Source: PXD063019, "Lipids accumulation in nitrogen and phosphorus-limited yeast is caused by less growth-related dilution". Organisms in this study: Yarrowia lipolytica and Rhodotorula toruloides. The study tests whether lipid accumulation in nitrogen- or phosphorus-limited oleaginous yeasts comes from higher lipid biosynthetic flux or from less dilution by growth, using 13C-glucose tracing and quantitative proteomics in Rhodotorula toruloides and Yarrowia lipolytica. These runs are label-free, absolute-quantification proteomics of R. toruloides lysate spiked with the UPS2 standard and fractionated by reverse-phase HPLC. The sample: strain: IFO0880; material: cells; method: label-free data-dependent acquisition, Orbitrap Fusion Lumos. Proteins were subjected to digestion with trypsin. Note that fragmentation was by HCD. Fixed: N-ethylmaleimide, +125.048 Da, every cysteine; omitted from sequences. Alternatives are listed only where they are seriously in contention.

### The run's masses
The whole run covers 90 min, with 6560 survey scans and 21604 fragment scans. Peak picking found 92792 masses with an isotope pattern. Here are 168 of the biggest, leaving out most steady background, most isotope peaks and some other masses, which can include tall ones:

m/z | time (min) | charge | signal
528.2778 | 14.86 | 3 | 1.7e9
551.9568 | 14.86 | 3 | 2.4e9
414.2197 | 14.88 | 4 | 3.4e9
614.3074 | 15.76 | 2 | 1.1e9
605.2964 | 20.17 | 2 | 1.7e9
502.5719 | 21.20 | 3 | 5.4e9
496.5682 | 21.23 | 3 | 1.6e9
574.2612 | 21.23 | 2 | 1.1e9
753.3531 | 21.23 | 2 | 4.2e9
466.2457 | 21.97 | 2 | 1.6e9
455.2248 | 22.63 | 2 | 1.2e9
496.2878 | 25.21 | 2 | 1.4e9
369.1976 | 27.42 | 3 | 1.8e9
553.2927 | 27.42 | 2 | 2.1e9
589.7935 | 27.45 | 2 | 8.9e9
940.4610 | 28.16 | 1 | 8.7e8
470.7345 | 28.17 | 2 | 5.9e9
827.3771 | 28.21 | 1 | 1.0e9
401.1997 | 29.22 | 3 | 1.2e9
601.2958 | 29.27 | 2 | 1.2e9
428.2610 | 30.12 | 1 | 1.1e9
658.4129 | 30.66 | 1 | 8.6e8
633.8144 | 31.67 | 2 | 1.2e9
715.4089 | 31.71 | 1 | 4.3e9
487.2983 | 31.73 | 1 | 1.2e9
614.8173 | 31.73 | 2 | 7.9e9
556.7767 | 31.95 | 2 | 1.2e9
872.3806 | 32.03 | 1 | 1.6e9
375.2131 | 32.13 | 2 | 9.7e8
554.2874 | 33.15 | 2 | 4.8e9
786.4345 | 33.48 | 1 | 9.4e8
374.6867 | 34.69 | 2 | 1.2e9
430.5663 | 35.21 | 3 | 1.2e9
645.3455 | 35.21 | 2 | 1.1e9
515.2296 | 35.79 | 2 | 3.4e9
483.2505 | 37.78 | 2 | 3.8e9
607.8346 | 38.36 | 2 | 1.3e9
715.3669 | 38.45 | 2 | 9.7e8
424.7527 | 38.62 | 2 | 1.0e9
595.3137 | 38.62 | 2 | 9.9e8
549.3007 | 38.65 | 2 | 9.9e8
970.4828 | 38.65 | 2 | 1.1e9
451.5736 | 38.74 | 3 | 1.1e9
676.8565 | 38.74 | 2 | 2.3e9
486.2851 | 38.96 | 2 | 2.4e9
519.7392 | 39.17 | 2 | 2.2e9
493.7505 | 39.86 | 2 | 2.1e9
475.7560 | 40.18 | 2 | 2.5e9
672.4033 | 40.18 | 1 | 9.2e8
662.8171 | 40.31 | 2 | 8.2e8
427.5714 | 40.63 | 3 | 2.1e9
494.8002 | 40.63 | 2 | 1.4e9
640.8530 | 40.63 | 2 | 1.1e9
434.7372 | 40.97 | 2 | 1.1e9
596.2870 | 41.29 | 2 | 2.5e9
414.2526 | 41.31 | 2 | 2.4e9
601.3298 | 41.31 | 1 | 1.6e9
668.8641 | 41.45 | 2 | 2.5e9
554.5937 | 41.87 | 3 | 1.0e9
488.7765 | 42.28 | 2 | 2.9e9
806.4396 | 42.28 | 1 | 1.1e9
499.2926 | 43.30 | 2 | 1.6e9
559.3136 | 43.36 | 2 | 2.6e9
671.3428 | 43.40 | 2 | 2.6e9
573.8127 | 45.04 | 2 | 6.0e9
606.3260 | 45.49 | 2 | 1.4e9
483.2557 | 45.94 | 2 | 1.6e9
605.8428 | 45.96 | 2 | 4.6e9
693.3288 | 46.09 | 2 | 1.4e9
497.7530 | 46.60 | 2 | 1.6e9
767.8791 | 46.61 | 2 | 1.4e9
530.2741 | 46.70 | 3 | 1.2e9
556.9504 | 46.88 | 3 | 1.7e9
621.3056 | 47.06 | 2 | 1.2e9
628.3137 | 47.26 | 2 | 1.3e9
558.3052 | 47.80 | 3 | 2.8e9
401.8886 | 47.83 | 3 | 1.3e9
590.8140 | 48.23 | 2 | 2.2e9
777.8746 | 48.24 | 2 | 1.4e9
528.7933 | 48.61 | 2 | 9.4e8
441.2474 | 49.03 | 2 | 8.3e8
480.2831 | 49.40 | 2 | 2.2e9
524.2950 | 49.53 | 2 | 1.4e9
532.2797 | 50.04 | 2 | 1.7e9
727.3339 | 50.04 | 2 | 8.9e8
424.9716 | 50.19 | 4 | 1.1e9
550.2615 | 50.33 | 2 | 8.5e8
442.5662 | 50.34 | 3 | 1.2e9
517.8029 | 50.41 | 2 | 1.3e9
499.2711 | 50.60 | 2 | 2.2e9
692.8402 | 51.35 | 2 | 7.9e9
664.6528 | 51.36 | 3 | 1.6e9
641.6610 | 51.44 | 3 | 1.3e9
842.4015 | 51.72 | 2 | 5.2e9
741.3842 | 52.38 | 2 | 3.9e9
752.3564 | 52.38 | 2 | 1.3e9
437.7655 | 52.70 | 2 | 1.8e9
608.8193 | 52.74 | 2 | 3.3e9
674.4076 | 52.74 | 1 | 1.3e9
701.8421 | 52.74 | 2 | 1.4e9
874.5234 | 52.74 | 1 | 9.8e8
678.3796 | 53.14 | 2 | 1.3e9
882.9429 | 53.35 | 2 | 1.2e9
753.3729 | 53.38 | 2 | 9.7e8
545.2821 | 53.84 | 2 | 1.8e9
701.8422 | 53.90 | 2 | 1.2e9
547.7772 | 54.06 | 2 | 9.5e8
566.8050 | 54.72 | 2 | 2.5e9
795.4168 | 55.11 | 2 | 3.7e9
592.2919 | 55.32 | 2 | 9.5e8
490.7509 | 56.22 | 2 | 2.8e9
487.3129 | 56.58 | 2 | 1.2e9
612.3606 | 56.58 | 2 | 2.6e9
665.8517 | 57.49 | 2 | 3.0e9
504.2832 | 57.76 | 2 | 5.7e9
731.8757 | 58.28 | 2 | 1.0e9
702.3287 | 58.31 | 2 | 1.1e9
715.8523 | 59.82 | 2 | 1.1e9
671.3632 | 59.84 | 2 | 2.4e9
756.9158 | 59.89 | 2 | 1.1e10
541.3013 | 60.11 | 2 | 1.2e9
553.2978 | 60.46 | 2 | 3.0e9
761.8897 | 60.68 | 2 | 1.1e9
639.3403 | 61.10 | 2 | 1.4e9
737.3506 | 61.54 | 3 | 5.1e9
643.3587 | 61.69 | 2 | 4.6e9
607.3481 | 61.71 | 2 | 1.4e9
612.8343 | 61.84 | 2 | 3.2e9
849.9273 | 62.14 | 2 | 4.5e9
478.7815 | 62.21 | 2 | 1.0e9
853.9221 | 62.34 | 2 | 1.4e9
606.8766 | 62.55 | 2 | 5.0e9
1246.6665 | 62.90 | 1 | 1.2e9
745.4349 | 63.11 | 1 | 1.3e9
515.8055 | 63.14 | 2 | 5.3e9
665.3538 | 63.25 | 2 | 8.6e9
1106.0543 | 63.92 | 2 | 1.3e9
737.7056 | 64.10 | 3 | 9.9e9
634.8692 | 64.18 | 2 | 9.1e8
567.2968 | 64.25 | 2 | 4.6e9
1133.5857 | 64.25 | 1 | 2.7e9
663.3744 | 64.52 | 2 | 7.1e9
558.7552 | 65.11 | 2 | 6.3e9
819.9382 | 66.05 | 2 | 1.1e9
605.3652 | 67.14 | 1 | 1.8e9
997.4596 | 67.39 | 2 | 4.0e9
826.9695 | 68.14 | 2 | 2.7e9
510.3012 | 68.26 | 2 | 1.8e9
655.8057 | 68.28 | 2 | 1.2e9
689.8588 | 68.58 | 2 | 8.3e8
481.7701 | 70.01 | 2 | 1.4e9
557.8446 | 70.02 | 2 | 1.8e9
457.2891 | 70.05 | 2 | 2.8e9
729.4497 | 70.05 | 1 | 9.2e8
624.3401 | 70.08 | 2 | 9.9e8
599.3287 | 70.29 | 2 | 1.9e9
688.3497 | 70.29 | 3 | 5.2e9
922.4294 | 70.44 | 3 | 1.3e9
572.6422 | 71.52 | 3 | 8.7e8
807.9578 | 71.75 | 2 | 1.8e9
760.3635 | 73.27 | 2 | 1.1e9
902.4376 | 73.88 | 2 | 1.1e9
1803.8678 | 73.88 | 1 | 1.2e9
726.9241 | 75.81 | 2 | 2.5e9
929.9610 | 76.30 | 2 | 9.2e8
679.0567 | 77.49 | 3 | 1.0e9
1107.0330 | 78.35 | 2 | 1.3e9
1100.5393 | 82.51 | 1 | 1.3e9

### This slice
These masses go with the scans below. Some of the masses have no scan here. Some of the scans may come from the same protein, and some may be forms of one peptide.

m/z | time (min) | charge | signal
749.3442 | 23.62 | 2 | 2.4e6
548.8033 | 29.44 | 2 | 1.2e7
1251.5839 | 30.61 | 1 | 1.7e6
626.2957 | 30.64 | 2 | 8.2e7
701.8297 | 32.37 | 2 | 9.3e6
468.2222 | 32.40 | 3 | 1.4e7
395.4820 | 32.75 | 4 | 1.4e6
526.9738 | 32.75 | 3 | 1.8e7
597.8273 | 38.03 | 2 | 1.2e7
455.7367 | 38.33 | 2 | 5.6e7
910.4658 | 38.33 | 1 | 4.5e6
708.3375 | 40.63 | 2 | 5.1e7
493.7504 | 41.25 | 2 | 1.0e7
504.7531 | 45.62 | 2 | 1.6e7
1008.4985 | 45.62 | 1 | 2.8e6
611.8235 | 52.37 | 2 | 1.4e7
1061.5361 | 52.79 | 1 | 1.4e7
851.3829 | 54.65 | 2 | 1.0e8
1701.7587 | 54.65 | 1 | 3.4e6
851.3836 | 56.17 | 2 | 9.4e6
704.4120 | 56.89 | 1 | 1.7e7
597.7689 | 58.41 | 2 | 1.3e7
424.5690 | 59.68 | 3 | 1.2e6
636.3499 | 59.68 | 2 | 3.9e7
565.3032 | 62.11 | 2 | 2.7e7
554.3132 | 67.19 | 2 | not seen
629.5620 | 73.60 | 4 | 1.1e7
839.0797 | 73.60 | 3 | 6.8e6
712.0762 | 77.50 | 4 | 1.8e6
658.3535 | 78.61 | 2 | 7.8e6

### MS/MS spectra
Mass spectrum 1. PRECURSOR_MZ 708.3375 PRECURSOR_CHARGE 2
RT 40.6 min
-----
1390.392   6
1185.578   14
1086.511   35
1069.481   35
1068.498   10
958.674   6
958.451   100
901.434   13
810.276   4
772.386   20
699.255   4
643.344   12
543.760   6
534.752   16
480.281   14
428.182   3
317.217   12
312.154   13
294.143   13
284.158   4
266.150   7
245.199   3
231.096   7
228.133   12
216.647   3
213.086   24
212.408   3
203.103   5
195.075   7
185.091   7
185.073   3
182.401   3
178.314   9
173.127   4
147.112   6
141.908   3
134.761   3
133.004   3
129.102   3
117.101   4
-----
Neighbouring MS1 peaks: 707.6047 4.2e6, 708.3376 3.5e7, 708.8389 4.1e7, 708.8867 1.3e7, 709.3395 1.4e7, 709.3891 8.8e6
Peak labels:
* 129.102 = y1-H2O
* 147.112 = y1
* 203.103 = a2
* 213.086 = b2-H2O
* 228.133 = internal VQ
* 231.096 = b2
* 312.154 = b3-H2O
* 317.217 = y3
* 480.281 = y4
* 534.752 = y9-H2O++
* 543.760 = y9++
* 643.344 = y5
* 772.386 = y6
* 901.434 = y7
* 958.451 = y8
* 1068.498 = y9-H2O
* 1069.481 = y9-NH3
* 1086.511 = y9
* 1185.578 = y10
Candidates:
1. ETVQGEEYYGIK | very strong

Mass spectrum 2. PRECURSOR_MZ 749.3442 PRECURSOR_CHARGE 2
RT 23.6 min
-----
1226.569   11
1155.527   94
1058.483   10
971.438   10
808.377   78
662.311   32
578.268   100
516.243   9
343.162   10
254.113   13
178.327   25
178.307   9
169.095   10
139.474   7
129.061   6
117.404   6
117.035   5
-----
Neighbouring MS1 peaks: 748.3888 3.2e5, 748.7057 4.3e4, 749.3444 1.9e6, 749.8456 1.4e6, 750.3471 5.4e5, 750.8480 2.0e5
Peak labels:
* 169.095 = internal PA
* 254.113 = b3-H2O
* 343.162 = b4
* 516.243 = internal PAPSY
* 578.268 = y11++
* 662.311 = y13++
* 808.377 = y8
* 971.438 = y9
* 1058.483 = y10
* 1155.527 = y11
* 1226.569 = y12
Candidates:
1. SSPAPSYPSSSTSSR | strong

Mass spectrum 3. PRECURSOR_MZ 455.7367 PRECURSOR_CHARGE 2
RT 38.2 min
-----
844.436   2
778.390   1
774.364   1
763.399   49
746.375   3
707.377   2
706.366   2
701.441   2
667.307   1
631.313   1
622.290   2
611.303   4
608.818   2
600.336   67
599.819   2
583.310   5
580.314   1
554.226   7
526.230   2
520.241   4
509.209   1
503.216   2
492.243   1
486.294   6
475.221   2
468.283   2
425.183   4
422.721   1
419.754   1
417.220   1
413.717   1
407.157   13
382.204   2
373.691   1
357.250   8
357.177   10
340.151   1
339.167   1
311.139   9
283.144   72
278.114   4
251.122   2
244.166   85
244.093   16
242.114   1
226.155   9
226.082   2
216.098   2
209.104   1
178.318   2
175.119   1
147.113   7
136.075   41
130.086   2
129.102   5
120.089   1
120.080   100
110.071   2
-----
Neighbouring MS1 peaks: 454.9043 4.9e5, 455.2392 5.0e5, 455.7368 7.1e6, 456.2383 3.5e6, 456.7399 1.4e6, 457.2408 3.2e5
Peak labels:
* 120.080 = imm(F)
* 129.102 = y1-H2O
* 130.086 = y1-NH3
* 136.075 = imm(Y)
* 147.113 = y1
* 216.098 = internal NE-CO
* 226.082 = internal NE-H2O
* 226.155 = y2-H2O
* 244.093 = internal NE
* 244.166 = y2
* 278.114 = internal YN
* 283.144 = a2
* 311.139 = b2
* 339.167 = internal NEI-H2O
* 357.177 = internal NEI
* 357.250 = y3
* 373.691 = y6-NH3++
* 382.204 = y6++
* 407.157 = internal YNE
* 425.183 = b3
* 468.283 = y4-H2O
* 486.294 = y4
* 520.241 = internal YNEI
* 526.230 = a4
* 554.226 = b4
* 583.310 = y5-NH3
* 600.336 = y5
* 667.307 = b5
* 746.375 = y6-NH3
* 763.399 = y6
Candidates:
1. FYNEIPK | very strong

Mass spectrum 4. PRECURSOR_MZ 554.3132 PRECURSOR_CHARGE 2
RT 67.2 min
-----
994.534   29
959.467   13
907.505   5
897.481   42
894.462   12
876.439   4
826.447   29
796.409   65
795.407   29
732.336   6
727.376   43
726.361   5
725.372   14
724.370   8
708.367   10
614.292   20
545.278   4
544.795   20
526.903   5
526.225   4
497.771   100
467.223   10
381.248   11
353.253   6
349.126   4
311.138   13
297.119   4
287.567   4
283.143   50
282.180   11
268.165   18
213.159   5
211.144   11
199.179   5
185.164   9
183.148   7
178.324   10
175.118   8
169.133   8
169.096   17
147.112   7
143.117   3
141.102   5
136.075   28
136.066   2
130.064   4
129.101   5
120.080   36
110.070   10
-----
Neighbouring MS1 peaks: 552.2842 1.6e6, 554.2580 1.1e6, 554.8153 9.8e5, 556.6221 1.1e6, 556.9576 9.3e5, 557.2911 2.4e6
Peak labels:
* 120.080 = imm(F)
* 136.075 = imm(Y)
* 141.102 = internal PA-CO
* 169.096 = internal PA
* 175.118 = y1
* 183.148 = a2
* 185.164 = internal VL-CO
* 211.144 = b2
* 213.159 = internal VL
* 268.165 = internal PAV
* 282.180 = b3
* 283.143 = internal FY-CO
* 311.138 = internal FY
* 353.253 = a4
* 381.248 = b4
* 467.223 = y3
* 497.771 = y8++
* 614.292 = y4
* 727.376 = y5
* 826.447 = y6
* 897.481 = y7
* 994.534 = y8
Candidates:
1. IPAVLFYER | very strong

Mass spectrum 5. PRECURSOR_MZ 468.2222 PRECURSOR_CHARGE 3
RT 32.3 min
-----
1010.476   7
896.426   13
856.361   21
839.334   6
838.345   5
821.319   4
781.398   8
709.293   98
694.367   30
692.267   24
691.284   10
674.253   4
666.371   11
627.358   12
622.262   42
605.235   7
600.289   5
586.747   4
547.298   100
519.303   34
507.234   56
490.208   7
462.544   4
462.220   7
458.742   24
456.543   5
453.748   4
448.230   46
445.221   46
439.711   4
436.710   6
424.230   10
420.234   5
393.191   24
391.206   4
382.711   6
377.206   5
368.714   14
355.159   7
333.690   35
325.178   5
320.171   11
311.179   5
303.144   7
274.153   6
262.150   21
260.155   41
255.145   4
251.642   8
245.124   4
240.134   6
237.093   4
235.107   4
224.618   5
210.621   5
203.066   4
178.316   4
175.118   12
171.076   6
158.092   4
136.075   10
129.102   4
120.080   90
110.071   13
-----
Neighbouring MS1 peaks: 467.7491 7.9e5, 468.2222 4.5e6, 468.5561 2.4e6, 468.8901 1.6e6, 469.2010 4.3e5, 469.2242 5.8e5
Peak labels:
* 120.080 = imm(F)
* 136.075 = imm(Y)
* 158.092 = y1-NH3
* 175.118 = y1
* 203.066 = internal SD
* 224.618 = b3++
* 235.107 = internal FS
* 245.124 = y2-NH3
* 262.150 = y2
* 274.153 = b4++
* 303.144 = b2-NH3
* 320.171 = b2
* 391.206 = b6++
* 393.191 = y3
* 420.234 = a3
* 439.711 = b7-H2O++
* 448.230 = b3
* 462.220 = p-H2O+++
* 462.544 = p-NH3+++
* 490.208 = y4-NH3
* 507.234 = y4
* 519.303 = a4
* 547.298 = b4
* 605.235 = y5-NH3
* 622.262 = y5
* 666.371 = a5
* 691.284 = y6-H2O
* 692.267 = y6-NH3
* 694.367 = b5
* 709.293 = y6
* 781.398 = b6
* 838.345 = y7-H2O
* 839.334 = y7-NH3
* 856.361 = y7
* 896.426 = b7
* 1010.476 = b8
Candidates:
1. YRQVFSDNMSR | very strong

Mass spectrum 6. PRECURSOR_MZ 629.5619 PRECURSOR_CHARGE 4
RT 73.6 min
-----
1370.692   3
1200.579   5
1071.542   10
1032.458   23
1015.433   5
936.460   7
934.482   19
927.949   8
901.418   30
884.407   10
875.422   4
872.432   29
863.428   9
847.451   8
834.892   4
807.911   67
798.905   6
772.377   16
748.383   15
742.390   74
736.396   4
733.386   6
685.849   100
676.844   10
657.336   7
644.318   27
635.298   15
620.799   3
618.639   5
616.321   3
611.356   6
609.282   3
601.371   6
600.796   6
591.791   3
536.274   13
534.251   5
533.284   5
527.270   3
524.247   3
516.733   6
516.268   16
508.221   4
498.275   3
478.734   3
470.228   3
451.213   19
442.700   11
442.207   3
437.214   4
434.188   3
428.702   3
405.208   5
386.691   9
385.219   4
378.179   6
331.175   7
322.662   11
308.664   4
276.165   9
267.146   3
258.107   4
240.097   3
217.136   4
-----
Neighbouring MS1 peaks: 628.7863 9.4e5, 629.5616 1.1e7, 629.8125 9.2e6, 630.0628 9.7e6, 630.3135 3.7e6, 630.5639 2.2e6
Peak labels:
* 240.097 = internal QE-H2O
* 258.107 = internal QE
* 276.165 = y2
* 322.662 = b5++
* 378.179 = b6-NH3++
* 385.219 = b3
* 386.691 = b6++
* 405.208 = y3
* 437.214 = internal GLEH
* 442.207 = b7-H2O++
* 442.700 = b7-NH3++
* 451.213 = b7++
* 508.221 = b8-NH3++
* 516.733 = b8++
* 527.270 = y9-H2O++
* 534.251 = y4
* 536.274 = y9++
* 591.791 = y10-H2O++
* 600.796 = y10++
* 616.321 = a5
* 635.298 = y5
* 644.318 = b5
* 657.336 = y11++
* 676.844 = y12-H2O++
* 685.849 = y12++
* 733.386 = y13-H2O++
* 742.390 = y13++
* 748.383 = y6
* 772.377 = b6
* 798.905 = y14-H2O++
* 807.911 = y14++
* 834.892 = b14++
* 847.451 = y7
* 863.428 = y15-H2O++
* 872.432 = y15++
* 875.422 = b15-H2O++
* 901.418 = b7
* 927.949 = y16-NH3++
* 934.482 = y8
* 936.460 = y16++
* 1015.433 = b8-NH3
* 1032.458 = b8
* 1071.542 = y9
* 1200.579 = y10
* 1370.692 = y12
Candidates:
1. LRDMQQEMIGLEHSVLTEETR | very strong

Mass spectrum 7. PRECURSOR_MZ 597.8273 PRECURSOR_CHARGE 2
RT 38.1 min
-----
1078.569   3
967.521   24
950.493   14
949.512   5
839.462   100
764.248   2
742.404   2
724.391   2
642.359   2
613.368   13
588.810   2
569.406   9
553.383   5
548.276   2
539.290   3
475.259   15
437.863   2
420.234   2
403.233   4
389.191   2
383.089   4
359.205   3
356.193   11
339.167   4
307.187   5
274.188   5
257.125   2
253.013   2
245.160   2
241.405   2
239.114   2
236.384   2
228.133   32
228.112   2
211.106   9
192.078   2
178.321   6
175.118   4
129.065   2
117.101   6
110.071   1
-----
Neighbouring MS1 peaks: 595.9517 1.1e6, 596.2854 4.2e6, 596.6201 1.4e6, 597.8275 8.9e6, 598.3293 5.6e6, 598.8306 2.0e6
Peak labels:
* 175.118 = y1
* 211.106 = b2-NH3
* 228.133 = b2
* 257.125 = internal QQ
* 274.188 = y2
* 307.187 = y5++
* 339.167 = b3-NH3
* 356.193 = b3
* 403.233 = y3
* 420.234 = y7++
* 475.259 = y8-H2O++
* 539.290 = y9-H2O++
* 613.368 = y5
* 724.391 = y6-H2O
* 742.404 = y6
* 839.462 = y7
* 949.512 = y8-H2O
* 950.493 = y8-NH3
* 967.521 = y8
Candidates:
1. VQQPEPIEVR | very strong

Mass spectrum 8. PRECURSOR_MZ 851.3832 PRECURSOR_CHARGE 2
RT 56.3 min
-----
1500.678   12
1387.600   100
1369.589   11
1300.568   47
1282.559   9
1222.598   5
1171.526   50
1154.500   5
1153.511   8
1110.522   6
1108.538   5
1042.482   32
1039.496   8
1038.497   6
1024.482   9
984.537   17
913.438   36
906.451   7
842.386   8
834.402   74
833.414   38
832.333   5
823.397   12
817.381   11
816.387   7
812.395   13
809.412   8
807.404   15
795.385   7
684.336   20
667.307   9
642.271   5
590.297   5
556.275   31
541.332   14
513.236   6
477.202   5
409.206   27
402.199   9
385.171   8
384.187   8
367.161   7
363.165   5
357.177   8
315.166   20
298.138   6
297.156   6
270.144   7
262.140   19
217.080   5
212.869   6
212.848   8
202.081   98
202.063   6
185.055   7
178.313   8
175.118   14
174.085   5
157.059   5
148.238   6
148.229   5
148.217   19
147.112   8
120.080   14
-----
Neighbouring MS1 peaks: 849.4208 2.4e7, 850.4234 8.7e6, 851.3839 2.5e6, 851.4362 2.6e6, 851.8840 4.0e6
Peak labels:
* 120.080 = imm(F)
* 147.112 = y1
* 174.085 = a2
* 185.055 = b2-NH3
* 202.081 = b2
* 217.080 = internal SE
* 262.140 = y2
* 297.156 = b3-H2O
* 298.138 = b3-NH3
* 315.166 = b3
* 384.187 = b4-H2O
* 385.171 = b4-NH3
* 402.199 = b4
* 409.206 = y3
* 513.236 = b5-H2O
* 556.275 = y4
* 642.271 = b6-H2O
* 667.307 = y5-NH3
* 684.336 = y5
* 812.395 = y6
* 842.386 = p-H2O++
* 913.438 = y7
* 1024.482 = y8-H2O
* 1042.482 = y8
* 1153.511 = y9-H2O
* 1154.500 = y9-NH3
* 1171.526 = y9
* 1282.559 = y10-H2O
* 1300.568 = y10
* 1369.589 = y11-H2O
* 1387.600 = y11
* 1500.678 = y12
Candidates:
1. SNLSEEETQQFFDK | very strong

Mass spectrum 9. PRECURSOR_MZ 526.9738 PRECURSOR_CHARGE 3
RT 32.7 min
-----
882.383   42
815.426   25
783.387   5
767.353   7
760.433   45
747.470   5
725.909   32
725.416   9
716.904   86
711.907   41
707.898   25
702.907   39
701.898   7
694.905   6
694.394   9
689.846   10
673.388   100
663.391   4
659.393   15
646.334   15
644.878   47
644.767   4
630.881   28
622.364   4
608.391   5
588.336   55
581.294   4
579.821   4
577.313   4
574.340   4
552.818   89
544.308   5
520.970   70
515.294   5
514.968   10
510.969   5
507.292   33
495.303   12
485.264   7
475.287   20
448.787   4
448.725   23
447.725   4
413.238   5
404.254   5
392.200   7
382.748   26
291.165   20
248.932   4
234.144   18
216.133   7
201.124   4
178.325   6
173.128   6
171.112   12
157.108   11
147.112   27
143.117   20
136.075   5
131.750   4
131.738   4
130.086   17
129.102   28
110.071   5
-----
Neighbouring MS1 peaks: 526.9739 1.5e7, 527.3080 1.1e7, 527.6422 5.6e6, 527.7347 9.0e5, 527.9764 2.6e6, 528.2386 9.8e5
Peak labels:
* 129.102 = y1-H2O
* 130.086 = y1-NH3
* 143.117 = internal LG-CO
* 147.112 = y1
* 171.112 = internal LG
* 216.133 = y2-H2O
* 234.144 = y2
* 291.165 = y3
* 382.748 = b6++
* 404.254 = y4
* 475.287 = y5
* 495.303 = b4
* 520.970 = p-H2O+++
* 544.308 = b10-NH3++
* 552.818 = b10++
* 579.821 = b11-NH3++
* 588.336 = b11++
* 608.391 = b5
* 644.878 = b12++
* 673.388 = b13++
* 702.907 = y14-H2O++
* 707.898 = b14-H2O++
* 711.907 = y14++
* 716.904 = b14++
* 815.426 = y9
Candidates:
1. RPIQIRPAGDALGSK | very strong

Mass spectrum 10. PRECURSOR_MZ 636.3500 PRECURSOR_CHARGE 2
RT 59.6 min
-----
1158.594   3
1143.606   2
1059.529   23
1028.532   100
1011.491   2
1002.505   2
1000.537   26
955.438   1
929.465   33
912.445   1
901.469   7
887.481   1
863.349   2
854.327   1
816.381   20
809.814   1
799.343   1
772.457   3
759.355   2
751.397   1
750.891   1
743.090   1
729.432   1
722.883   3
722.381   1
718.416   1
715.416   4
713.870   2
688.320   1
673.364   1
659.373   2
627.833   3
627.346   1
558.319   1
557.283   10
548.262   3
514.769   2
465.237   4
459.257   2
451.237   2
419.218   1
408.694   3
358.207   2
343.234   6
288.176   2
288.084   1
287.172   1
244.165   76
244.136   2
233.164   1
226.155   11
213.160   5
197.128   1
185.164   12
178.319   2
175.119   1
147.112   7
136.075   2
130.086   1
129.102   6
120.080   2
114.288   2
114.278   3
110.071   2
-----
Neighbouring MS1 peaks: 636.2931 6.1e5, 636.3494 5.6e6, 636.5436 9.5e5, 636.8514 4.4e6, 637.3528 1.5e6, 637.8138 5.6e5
Peak labels:
* 129.102 = y1-H2O
* 130.086 = y1-NH3
* 147.112 = y1
* 185.164 = internal IV-CO
* 197.128 = internal VP
* 213.160 = internal IV
* 226.155 = y2-H2O
* 244.165 = y2
* 343.234 = y3
* 358.207 = y7++
* 408.694 = b7++
* 465.237 = b8++
* 514.769 = b9++
* 557.283 = b4
* 627.346 = p-H2O++
* 627.833 = p-NH3++
* 688.320 = b5
* 715.416 = y7
* 759.355 = b6
* 816.381 = b7
* 901.469 = a8
* 912.445 = b8-NH3
* 929.465 = b8
* 1000.537 = a9
* 1028.532 = b9
Candidates:
1. RVWDMAGIVPK | very strong

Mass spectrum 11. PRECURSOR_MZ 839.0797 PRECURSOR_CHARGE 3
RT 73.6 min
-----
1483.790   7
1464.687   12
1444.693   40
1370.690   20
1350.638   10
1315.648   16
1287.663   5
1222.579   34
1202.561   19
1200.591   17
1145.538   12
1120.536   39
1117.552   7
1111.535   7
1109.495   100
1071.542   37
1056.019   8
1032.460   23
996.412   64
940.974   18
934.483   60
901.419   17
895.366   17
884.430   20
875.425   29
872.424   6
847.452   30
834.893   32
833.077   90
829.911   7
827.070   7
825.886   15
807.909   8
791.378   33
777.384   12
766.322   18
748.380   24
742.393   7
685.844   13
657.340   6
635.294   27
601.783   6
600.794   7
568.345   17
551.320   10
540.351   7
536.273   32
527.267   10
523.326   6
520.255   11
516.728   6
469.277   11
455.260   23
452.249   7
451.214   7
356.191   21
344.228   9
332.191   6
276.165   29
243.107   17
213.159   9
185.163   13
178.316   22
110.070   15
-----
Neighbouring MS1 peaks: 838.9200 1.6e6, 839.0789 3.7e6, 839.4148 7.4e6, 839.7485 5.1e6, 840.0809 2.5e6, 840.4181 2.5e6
Same neutral mass as scan 6, at another charge and at about the same time. Recurring here: scan 6's y10, y10++, y11++, y12, y12++, y13++, y14++ and y15++.
Peak labels:
* 110.070 = imm(H)
* 185.163 = internal VL-CO
* 213.159 = internal VL
* 276.165 = y2
* 451.214 = b7++
* 516.728 = b8++
* 527.267 = y9-H2O++
* 536.273 = y9++
* 600.794 = y10++
* 601.783 = b10++
* 635.294 = y5
* 657.340 = y11++
* 685.844 = y12++
* 742.393 = y13++
* 748.380 = y6
* 791.378 = b13++
* 807.909 = y14++
* 825.886 = b14-H2O++
* 833.077 = p-H2O+++
* 834.893 = b14++
* 847.452 = y7
* 872.424 = y15++
* 875.425 = b15-H2O++
* 884.430 = b15++
* 901.419 = b7
* 934.483 = y8
* 940.974 = b16++
* 1032.460 = b8
* 1056.019 = b18++
* 1071.542 = y9
* 1111.535 = b19-H2O++
* 1117.552 = a9
* 1120.536 = b19++
* 1145.538 = b9
* 1200.591 = y10
* 1202.561 = b10
* 1315.648 = b11
* 1370.690 = y12
* 1444.693 = b12
* 1483.790 = y13
Candidates:
1. LRDMQQEMIGLEHSVLTEETR | very strong

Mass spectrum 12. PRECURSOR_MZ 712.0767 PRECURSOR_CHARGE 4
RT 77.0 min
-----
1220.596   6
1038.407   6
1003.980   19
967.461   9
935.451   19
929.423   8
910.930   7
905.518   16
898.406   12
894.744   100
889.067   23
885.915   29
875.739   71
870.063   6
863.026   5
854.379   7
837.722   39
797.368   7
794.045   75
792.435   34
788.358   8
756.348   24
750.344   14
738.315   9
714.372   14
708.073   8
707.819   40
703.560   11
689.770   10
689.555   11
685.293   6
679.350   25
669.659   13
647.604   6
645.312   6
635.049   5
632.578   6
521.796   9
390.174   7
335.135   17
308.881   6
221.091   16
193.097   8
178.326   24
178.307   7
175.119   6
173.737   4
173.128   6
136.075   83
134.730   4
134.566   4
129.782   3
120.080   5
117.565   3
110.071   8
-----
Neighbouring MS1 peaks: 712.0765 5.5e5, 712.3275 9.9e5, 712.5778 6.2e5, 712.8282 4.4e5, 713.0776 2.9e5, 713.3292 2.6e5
Peak labels:
* 110.071 = imm(H)
* 136.075 = imm(Y)
* 175.119 = y1
* 193.097 = a2
* 221.091 = b2
* 335.135 = b3
* 521.796 = y9++
* 669.659 = y17+++
* 679.350 = y6
* 685.293 = b17+++
* 707.819 = p-NH3++++
* 708.073 = p-NH3++++ iso1
* 714.372 = y13++
* 756.348 = y19+++
* 792.435 = y7
* 794.045 = y20+++
* 837.722 = y21+++
* 875.739 = y22+++
* 885.915 = y15++
* 894.744 = y23+++
* 905.518 = y8
* 935.451 = y16++
* 1003.980 = y17++
Candidates:
1. YGNMLEMHVCDNVGDHLIGNVYAR | very strong

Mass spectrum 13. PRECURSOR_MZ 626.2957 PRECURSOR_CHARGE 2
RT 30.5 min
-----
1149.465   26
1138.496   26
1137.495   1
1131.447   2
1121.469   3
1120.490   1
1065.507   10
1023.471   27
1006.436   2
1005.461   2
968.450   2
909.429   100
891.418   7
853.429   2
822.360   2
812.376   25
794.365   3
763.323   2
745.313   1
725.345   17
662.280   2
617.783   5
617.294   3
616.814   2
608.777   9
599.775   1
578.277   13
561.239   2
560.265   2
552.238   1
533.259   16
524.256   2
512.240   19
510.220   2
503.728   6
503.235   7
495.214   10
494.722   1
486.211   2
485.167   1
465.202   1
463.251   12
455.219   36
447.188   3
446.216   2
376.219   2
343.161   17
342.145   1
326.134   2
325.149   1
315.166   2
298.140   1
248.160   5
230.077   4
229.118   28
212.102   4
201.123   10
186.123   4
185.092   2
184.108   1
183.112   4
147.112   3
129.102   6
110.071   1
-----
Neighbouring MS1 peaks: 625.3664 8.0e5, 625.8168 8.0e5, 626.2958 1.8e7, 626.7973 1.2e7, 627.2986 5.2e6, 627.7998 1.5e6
Peak labels:
* 129.102 = y1-H2O
* 147.112 = y1
* 184.108 = internal NP-CO
* 185.092 = internal PS
* 201.123 = a2
* 212.102 = internal NP
* 229.118 = b2
* 230.077 = internal DN
* 248.160 = y2
* 315.166 = a3
* 325.149 = b3-H2O
* 326.134 = b3-NH3
* 343.161 = b3
* 376.219 = y3
* 447.188 = internal PSFD
* 455.219 = y8++
* 463.251 = y4
* 503.235 = y9-H2O++
* 503.728 = y9-NH3++
* 510.220 = b5-NH3
* 512.240 = y9++
* 560.265 = y5-H2O
* 561.239 = y10-NH3++
* 578.277 = y5
* 617.294 = p-H2O++
* 617.783 = p-NH3++
* 662.280 = internal PSFDSQ
* 725.345 = y6
* 794.365 = y7-H2O
* 812.376 = y7
* 891.418 = y8-H2O
* 909.429 = y8
* 1005.461 = y9-H2O
* 1023.471 = y9
* 1120.490 = y10-H2O
* 1121.469 = y10-NH3
* 1138.496 = y10
Candidates:
1. IDNPSFDSQTK | very strong

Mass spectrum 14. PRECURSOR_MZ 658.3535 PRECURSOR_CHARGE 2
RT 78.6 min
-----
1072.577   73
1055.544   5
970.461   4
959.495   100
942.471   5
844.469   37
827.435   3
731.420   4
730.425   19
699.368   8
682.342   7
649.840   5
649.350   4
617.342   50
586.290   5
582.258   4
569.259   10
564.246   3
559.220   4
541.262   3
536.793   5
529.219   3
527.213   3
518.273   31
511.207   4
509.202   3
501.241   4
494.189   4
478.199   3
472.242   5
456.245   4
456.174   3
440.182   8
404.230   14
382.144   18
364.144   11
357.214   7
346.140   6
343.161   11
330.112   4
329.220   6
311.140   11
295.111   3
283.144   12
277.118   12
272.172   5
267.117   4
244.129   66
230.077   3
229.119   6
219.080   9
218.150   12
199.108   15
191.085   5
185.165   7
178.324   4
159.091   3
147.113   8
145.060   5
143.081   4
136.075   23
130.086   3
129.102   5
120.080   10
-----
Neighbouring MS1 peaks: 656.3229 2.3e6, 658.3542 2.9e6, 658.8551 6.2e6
Peak labels:
* 129.102 = y1-H2O
* 130.086 = y1-NH3
* 145.060 = b2
* 147.113 = y1
* 159.091 = imm(W)
* 218.150 = y2
* 229.119 = internal ID
* 230.077 = internal DN
* 244.129 = b3
* 329.220 = a4
* 343.161 = internal IDN
* 357.214 = b4
* 404.230 = y3
* 456.245 = internal IDNI
* 472.242 = b5
* 518.273 = y4
* 536.793 = y9++
* 569.259 = b6-NH3
* 617.342 = y5
* 649.350 = p-H2O++
* 649.840 = p-NH3++
* 682.342 = b7-NH3
* 699.368 = b7
* 730.425 = y6
* 827.435 = y7-NH3
* 844.469 = y7
* 942.471 = y8-NH3
* 959.495 = y8
* 1055.544 = y9-NH3
* 1072.577 = y9
Candidates:
1. SGVIDNIVNWAK | very strong

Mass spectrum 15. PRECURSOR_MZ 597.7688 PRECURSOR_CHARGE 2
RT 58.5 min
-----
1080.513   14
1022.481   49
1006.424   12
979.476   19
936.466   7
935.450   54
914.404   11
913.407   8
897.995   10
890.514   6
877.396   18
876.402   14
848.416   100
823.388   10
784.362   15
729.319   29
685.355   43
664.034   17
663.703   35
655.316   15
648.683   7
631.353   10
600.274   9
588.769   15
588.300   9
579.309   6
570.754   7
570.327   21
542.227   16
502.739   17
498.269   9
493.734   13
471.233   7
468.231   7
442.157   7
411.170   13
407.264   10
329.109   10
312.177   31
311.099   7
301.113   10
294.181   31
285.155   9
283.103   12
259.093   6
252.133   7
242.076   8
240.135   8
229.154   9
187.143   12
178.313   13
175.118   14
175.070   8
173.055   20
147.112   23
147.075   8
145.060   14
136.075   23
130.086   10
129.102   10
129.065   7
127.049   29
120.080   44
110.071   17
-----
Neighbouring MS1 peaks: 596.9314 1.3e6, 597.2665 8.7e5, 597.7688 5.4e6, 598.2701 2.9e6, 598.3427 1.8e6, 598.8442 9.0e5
Peak labels:
* 120.080 = imm(F)
* 129.102 = y1-H2O
* 130.086 = y1-NH3
* 136.075 = imm(Y)
* 145.060 = a2
* 147.075 = internal SS-CO
* 147.112 = y1
* 173.055 = b2
* 175.070 = internal SS
* 242.076 = b3-H2O
* 294.181 = y2
* 329.109 = b4-H2O
* 407.264 = y3
* 442.157 = internal YDY
* 468.231 = y7++
* 502.739 = y8-H2O++
* 570.327 = y4
* 685.355 = y5
* 848.416 = y6
* 935.450 = y7
* 1022.481 = y8
Candidates:
1. GDSSYDYLFK | very strong

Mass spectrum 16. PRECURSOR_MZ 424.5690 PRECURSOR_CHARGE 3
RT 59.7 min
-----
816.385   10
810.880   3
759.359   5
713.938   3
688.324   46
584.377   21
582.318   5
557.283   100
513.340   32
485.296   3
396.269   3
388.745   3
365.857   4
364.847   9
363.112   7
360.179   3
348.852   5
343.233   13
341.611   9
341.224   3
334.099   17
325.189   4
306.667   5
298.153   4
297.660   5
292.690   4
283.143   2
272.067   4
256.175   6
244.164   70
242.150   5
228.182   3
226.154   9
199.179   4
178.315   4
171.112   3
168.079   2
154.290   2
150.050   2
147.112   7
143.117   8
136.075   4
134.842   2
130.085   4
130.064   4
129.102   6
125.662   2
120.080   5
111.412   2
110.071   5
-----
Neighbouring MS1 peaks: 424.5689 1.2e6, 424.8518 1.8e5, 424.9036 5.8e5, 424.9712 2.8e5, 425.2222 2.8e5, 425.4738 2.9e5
Same neutral mass as scan 10, in a different charge state and at about the same time. The peaks in common include that scan's b4, b5, b6, b7, y1, y2 and y3.
Peak labels:
* 120.080 = b2-NH3++
* 129.102 = y1-H2O
* 130.085 = y1-NH3
* 143.117 = internal GI-CO
* 147.112 = y1
* 171.112 = internal GI
* 226.154 = y2-H2O
* 228.182 = a2
* 242.150 = internal AGI
* 244.164 = y2
* 256.175 = b2
* 292.690 = y6++
* 343.233 = y3
* 513.340 = y5
* 557.283 = b4
* 584.377 = y6
* 688.324 = b5
* 759.359 = b6
* 816.385 = b7
Candidates:
1. RVWDMAGIVPK | very strong

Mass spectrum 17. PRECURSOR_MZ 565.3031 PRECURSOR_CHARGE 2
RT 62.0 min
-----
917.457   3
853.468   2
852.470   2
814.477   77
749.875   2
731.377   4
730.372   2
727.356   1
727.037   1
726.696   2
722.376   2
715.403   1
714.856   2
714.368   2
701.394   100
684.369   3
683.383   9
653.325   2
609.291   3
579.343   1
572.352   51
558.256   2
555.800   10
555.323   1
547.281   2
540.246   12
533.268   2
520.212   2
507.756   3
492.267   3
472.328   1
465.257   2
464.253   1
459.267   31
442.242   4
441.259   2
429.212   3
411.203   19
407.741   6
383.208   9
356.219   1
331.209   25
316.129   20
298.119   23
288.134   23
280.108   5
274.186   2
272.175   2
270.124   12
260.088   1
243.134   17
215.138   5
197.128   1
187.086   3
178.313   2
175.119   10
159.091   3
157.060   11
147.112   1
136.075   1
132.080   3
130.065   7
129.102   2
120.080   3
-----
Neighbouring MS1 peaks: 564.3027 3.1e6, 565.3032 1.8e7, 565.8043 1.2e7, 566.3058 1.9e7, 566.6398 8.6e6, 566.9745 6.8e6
Peak labels:
* 159.091 = imm(W)
* 175.119 = y1
* 215.138 = internal IE-CO
* 243.134 = internal IE
* 274.186 = y2
* 288.134 = a2
* 298.119 = b2-H2O
* 316.129 = b2
* 331.209 = y3
* 356.219 = internal IEL
* 407.741 = y7++
* 411.203 = b3-H2O
* 429.212 = b3
* 441.259 = y4-H2O
* 442.242 = y4-NH3
* 459.267 = y4
* 492.267 = y8-NH3++
* 540.246 = b4-H2O
* 555.323 = y5-NH3
* 558.256 = b4
* 572.352 = y5
* 653.325 = b5-H2O
* 683.383 = y6-H2O
* 684.369 = y6-NH3
* 701.394 = y6
* 814.477 = y7
Candidates:
1. EWIELQGVR | very strong

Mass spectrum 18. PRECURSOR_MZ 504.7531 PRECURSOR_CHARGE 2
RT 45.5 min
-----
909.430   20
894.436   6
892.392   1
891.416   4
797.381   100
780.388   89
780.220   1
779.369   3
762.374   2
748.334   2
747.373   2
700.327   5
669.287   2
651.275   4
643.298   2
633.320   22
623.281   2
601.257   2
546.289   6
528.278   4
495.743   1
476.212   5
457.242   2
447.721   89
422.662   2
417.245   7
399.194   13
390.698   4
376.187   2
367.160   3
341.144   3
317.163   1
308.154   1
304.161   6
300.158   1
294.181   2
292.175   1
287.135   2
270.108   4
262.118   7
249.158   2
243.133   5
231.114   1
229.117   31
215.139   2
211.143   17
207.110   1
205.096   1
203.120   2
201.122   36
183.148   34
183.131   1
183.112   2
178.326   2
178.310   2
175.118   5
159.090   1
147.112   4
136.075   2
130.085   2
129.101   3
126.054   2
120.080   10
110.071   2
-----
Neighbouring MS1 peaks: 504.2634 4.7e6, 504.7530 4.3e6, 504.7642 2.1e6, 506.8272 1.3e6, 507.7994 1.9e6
Peak labels:
* 120.080 = imm(F)
* 175.118 = y1
* 201.122 = a2
* 215.139 = internal EL-CO
* 229.117 = b2
* 243.133 = internal EL
* 287.135 = y2-NH3
* 304.161 = y2
* 308.154 = y5-H2O++
* 317.163 = y5++
* 376.187 = b3
* 390.698 = y6++
* 417.245 = y3
* 495.743 = p-H2O++
* 528.278 = y4-H2O
* 546.289 = y4
* 633.320 = y5
* 762.374 = y6-H2O
* 780.388 = y6
* 891.416 = y7-H2O
* 892.392 = y7-NH3
* 909.430 = y7
Candidates:
1. VEFSELER | very strong

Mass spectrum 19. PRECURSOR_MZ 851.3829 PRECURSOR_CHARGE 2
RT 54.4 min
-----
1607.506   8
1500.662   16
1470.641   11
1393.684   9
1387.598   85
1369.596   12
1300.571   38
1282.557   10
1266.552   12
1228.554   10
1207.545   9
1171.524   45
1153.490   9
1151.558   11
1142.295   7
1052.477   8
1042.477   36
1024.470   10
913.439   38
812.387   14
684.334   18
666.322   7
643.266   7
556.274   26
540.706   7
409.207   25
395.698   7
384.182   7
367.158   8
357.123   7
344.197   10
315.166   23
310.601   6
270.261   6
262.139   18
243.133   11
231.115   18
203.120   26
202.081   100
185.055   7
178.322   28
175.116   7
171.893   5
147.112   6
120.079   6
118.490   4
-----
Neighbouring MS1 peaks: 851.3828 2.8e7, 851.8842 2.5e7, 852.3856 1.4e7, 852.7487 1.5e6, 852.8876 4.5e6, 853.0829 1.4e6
The same precursor as scan 8, but 2 min earlier. Shared peaks include that scan's y5, y6, y7, y8, y9, y10, y11 and y12.
Peak labels:
* 120.079 = imm(F)
* 147.112 = y1
* 185.055 = b2-NH3
* 202.081 = b2
* 262.139 = y2
* 315.166 = b3
* 384.182 = b4-H2O
* 409.207 = y3
* 556.274 = y4
* 666.322 = y5-H2O
* 684.334 = y5
* 812.387 = y6
* 913.439 = y7
* 1024.470 = y8-H2O
* 1042.477 = y8
* 1171.524 = y9
* 1282.557 = y10-H2O
* 1300.571 = y10
* 1369.596 = y11-H2O
* 1387.598 = y11
* 1500.662 = y12
Candidates:
1. SNLSEEETQQFFDK | very strong

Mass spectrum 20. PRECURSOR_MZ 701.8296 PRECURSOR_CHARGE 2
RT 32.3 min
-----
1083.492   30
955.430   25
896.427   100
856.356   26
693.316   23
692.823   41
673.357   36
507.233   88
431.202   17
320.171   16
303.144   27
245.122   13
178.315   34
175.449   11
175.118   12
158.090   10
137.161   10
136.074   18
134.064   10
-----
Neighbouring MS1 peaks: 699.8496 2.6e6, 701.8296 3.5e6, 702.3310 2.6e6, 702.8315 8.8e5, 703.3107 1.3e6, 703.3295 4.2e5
Same neutral mass as scan 5, at another charge and at about the same time. Recurring here: scan 5's b2, b7, y1, y4 and y7.
Peak labels:
* 136.074 = imm(Y)
* 158.090 = y1-NH3
* 175.118 = y1
* 245.122 = y2-NH3
* 303.144 = b2-NH3
* 320.171 = b2
* 431.202 = b3-NH3
* 507.233 = y4
* 692.823 = p-H2O++
* 693.316 = p-NH3++
* 856.356 = y7
* 896.427 = b7
* 955.430 = y8
* 1083.492 = y9
Candidates:
1. YRQVFSDNMSR | very strong

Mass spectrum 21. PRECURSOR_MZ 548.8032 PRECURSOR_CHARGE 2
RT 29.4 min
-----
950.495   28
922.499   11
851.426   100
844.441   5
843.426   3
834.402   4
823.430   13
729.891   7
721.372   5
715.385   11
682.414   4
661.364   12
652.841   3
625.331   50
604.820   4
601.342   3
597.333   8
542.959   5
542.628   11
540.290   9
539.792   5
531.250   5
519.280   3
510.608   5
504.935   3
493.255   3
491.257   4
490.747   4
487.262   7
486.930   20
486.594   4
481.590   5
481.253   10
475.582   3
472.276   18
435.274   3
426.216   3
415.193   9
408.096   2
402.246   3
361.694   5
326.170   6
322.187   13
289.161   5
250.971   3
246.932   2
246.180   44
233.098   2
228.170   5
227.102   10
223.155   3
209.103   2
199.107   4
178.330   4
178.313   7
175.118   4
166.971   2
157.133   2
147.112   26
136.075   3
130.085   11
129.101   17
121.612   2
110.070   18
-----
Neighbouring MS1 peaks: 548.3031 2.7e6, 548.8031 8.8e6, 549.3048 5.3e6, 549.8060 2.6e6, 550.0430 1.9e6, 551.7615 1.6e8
Peak labels:
* 129.101 = y1-H2O
* 130.085 = y1-NH3
* 147.112 = y1
* 199.107 = internal EP-CO
* 227.102 = internal EP
* 228.170 = y2-H2O
* 246.180 = y2
* 326.170 = internal PEV
* 361.694 = b6++
* 415.193 = b3
* 426.216 = b7++
* 472.276 = y4
* 540.290 = p-NH3++
* 597.333 = a5
* 625.331 = b5
* 682.414 = y6
* 823.430 = a7
* 834.402 = b7-NH3
* 851.426 = b7
* 922.499 = a8
* 950.495 = b8
Candidates:
1. REEPLPEVK | moderate

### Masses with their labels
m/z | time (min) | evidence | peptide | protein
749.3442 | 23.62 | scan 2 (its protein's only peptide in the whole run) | SSPAPSYPSSSTSSR | Copper transport protein (A0A0K3CG18) (rests on one peptide)
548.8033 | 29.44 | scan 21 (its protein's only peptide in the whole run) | REEPLPEVK (uncertain) | Uncharacterized protein (A0A511KN79), if the peptide is right (rests on one peptide)
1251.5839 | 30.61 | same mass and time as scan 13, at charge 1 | IDNPSFDSQTK | DNA topoisomerase 2 (A0A0K3CE66)
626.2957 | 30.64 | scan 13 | IDNPSFDSQTK | DNA topoisomerase 2 (A0A0K3CE66)
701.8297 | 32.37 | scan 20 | YRQVFSDNMSR | DNA topoisomerase 2 (A0A0K3CE66)
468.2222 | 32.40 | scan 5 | YRQVFSDNMSR | DNA topoisomerase 2 (A0A0K3CE66)
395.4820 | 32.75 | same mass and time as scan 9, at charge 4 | RPIQIRPAGDALGSK | BY PROTMAP: gi|472588406|gb|EMS25878.1| cell wall integrity signaling protein [Rhodosporidium toruloides NP11] gi|647396197|emb|CDR38221.1| RHTO0S03e06150g1_1 [Rhodosporidium toruloides] (A0A0K3C523)
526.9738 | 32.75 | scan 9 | RPIQIRPAGDALGSK | BY PROTMAP: gi|472588406|gb|EMS25878.1| cell wall integrity signaling protein [Rhodosporidium toruloides NP11] gi|647396197|emb|CDR38221.1| RHTO0S03e06150g1_1 [Rhodosporidium toruloides] (A0A0K3C523)
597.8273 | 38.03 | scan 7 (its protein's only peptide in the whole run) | VQQPEPIEVR | Zn(2)-C6 fungal-type domain-containing protein (A0A2T0AJ33) (rests on one peptide)
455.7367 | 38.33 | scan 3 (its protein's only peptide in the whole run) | FYNEIPK | RHTO0S08e06458g1_1 (A0A061B1X1) (rests on one peptide)
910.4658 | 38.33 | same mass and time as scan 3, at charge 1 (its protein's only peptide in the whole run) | FYNEIPK | RHTO0S08e06458g1_1 (A0A061B1X1) (rests on one peptide)
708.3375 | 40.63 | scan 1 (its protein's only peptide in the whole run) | ETVQGEEYYGIK | Splicing factor YJU2 (A0A061B214) (rests on one peptide)
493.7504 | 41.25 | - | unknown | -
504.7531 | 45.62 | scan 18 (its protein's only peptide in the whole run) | VEFSELER | DUF4110 domain-containing protein (A0A2S9ZWY5) (rests on one peptide)
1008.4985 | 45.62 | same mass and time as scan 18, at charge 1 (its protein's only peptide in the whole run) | VEFSELER | DUF4110 domain-containing protein (A0A2S9ZWY5) (rests on one peptide)
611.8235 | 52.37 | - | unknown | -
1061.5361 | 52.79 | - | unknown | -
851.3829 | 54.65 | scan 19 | SNLSEEETQQFFDK | RHTO0S06e01090g1_1 (A0A061B140)
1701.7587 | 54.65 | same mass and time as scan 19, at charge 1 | SNLSEEETQQFFDK | RHTO0S06e01090g1_1 (A0A061B140)
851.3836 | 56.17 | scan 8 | SNLSEEETQQFFDK | RHTO0S06e01090g1_1 (A0A061B140)
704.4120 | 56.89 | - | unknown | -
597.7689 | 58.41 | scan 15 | GDSSYDYLFK | BY PROTMAP: gi|472584294|gb|EMS21888.1| Ras-related protein Rap-11A [Rhodosporidium toruloides NP11] (A0A061AGL0)
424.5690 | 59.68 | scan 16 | RVWDMAGIVPK | DNA topoisomerase 2 (A0A0K3CE66)
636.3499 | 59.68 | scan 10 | RVWDMAGIVPK | DNA topoisomerase 2 (A0A0K3CE66)
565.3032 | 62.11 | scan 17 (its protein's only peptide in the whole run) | EWIELQGVR | Proteophosphoglycan ppg4 (A0A0K3CP82) (rests on one peptide)
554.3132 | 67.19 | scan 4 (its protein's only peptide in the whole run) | IPAVLFYER | PAN2-PAN3 deadenylation complex catalytic subunit PAN2 (A0A0K3CB17) (rests on one peptide)
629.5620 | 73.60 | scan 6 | LRDMQQEMIGLEHSVLTEETR | BY PROTMAP: gi|472588406|gb|EMS25878.1| cell wall integrity signaling protein [Rhodosporidium toruloides NP11] gi|647396197|emb|CDR38221.1| RHTO0S03e06150g1_1 [Rhodosporidium toruloides] (A0A0K3C523)
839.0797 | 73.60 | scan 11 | LRDMQQEMIGLEHSVLTEETR | BY PROTMAP: gi|472588406|gb|EMS25878.1| cell wall integrity signaling protein [Rhodosporidium toruloides NP11] gi|647396197|emb|CDR38221.1| RHTO0S03e06150g1_1 [Rhodosporidium toruloides] (A0A0K3C523)
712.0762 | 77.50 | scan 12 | YGNMLEMHVCDNVGDHLIGNVYAR | RHTO0S06e01090g1_1 (A0A061B140)
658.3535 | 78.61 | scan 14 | SGVIDNIVNWAK | DNA topoisomerase 2 (A0A0K3CE66)

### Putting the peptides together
- Scans 5, 10, 13, 14, 16 and 20: 4 peptides of DNA topoisomerase 2 (FGENESH: predicted gene_6.11, A0A0K3CE66). These scans cover residues 296-306, 351-361, 515-525 and 552-563 of its 1591 residues.
- Scans 6, 9 and 11: 2 peptides of BY PROTMAP: gi|472588406|gb|EMS25878.1| cell wall integrity signaling protein [Rhodosporidium toruloides NP11] gi|647396197|emb|CDR38221.1| RHTO0S03e06150g1_1 [Rhodosporidium toruloides] (FGENESH: predicted gene_1.615, A0A0K3C523). These scans cover residues 142-162 and 618-632 of its 852 residues.
- Scans 8, 12 and 19: 2 peptides of RHTO0S06e01090g1_1 (FGENESH: predicted gene_2.44, A0A061B140). These scans cover residues 87-100 and 112-135 of its 233 residues.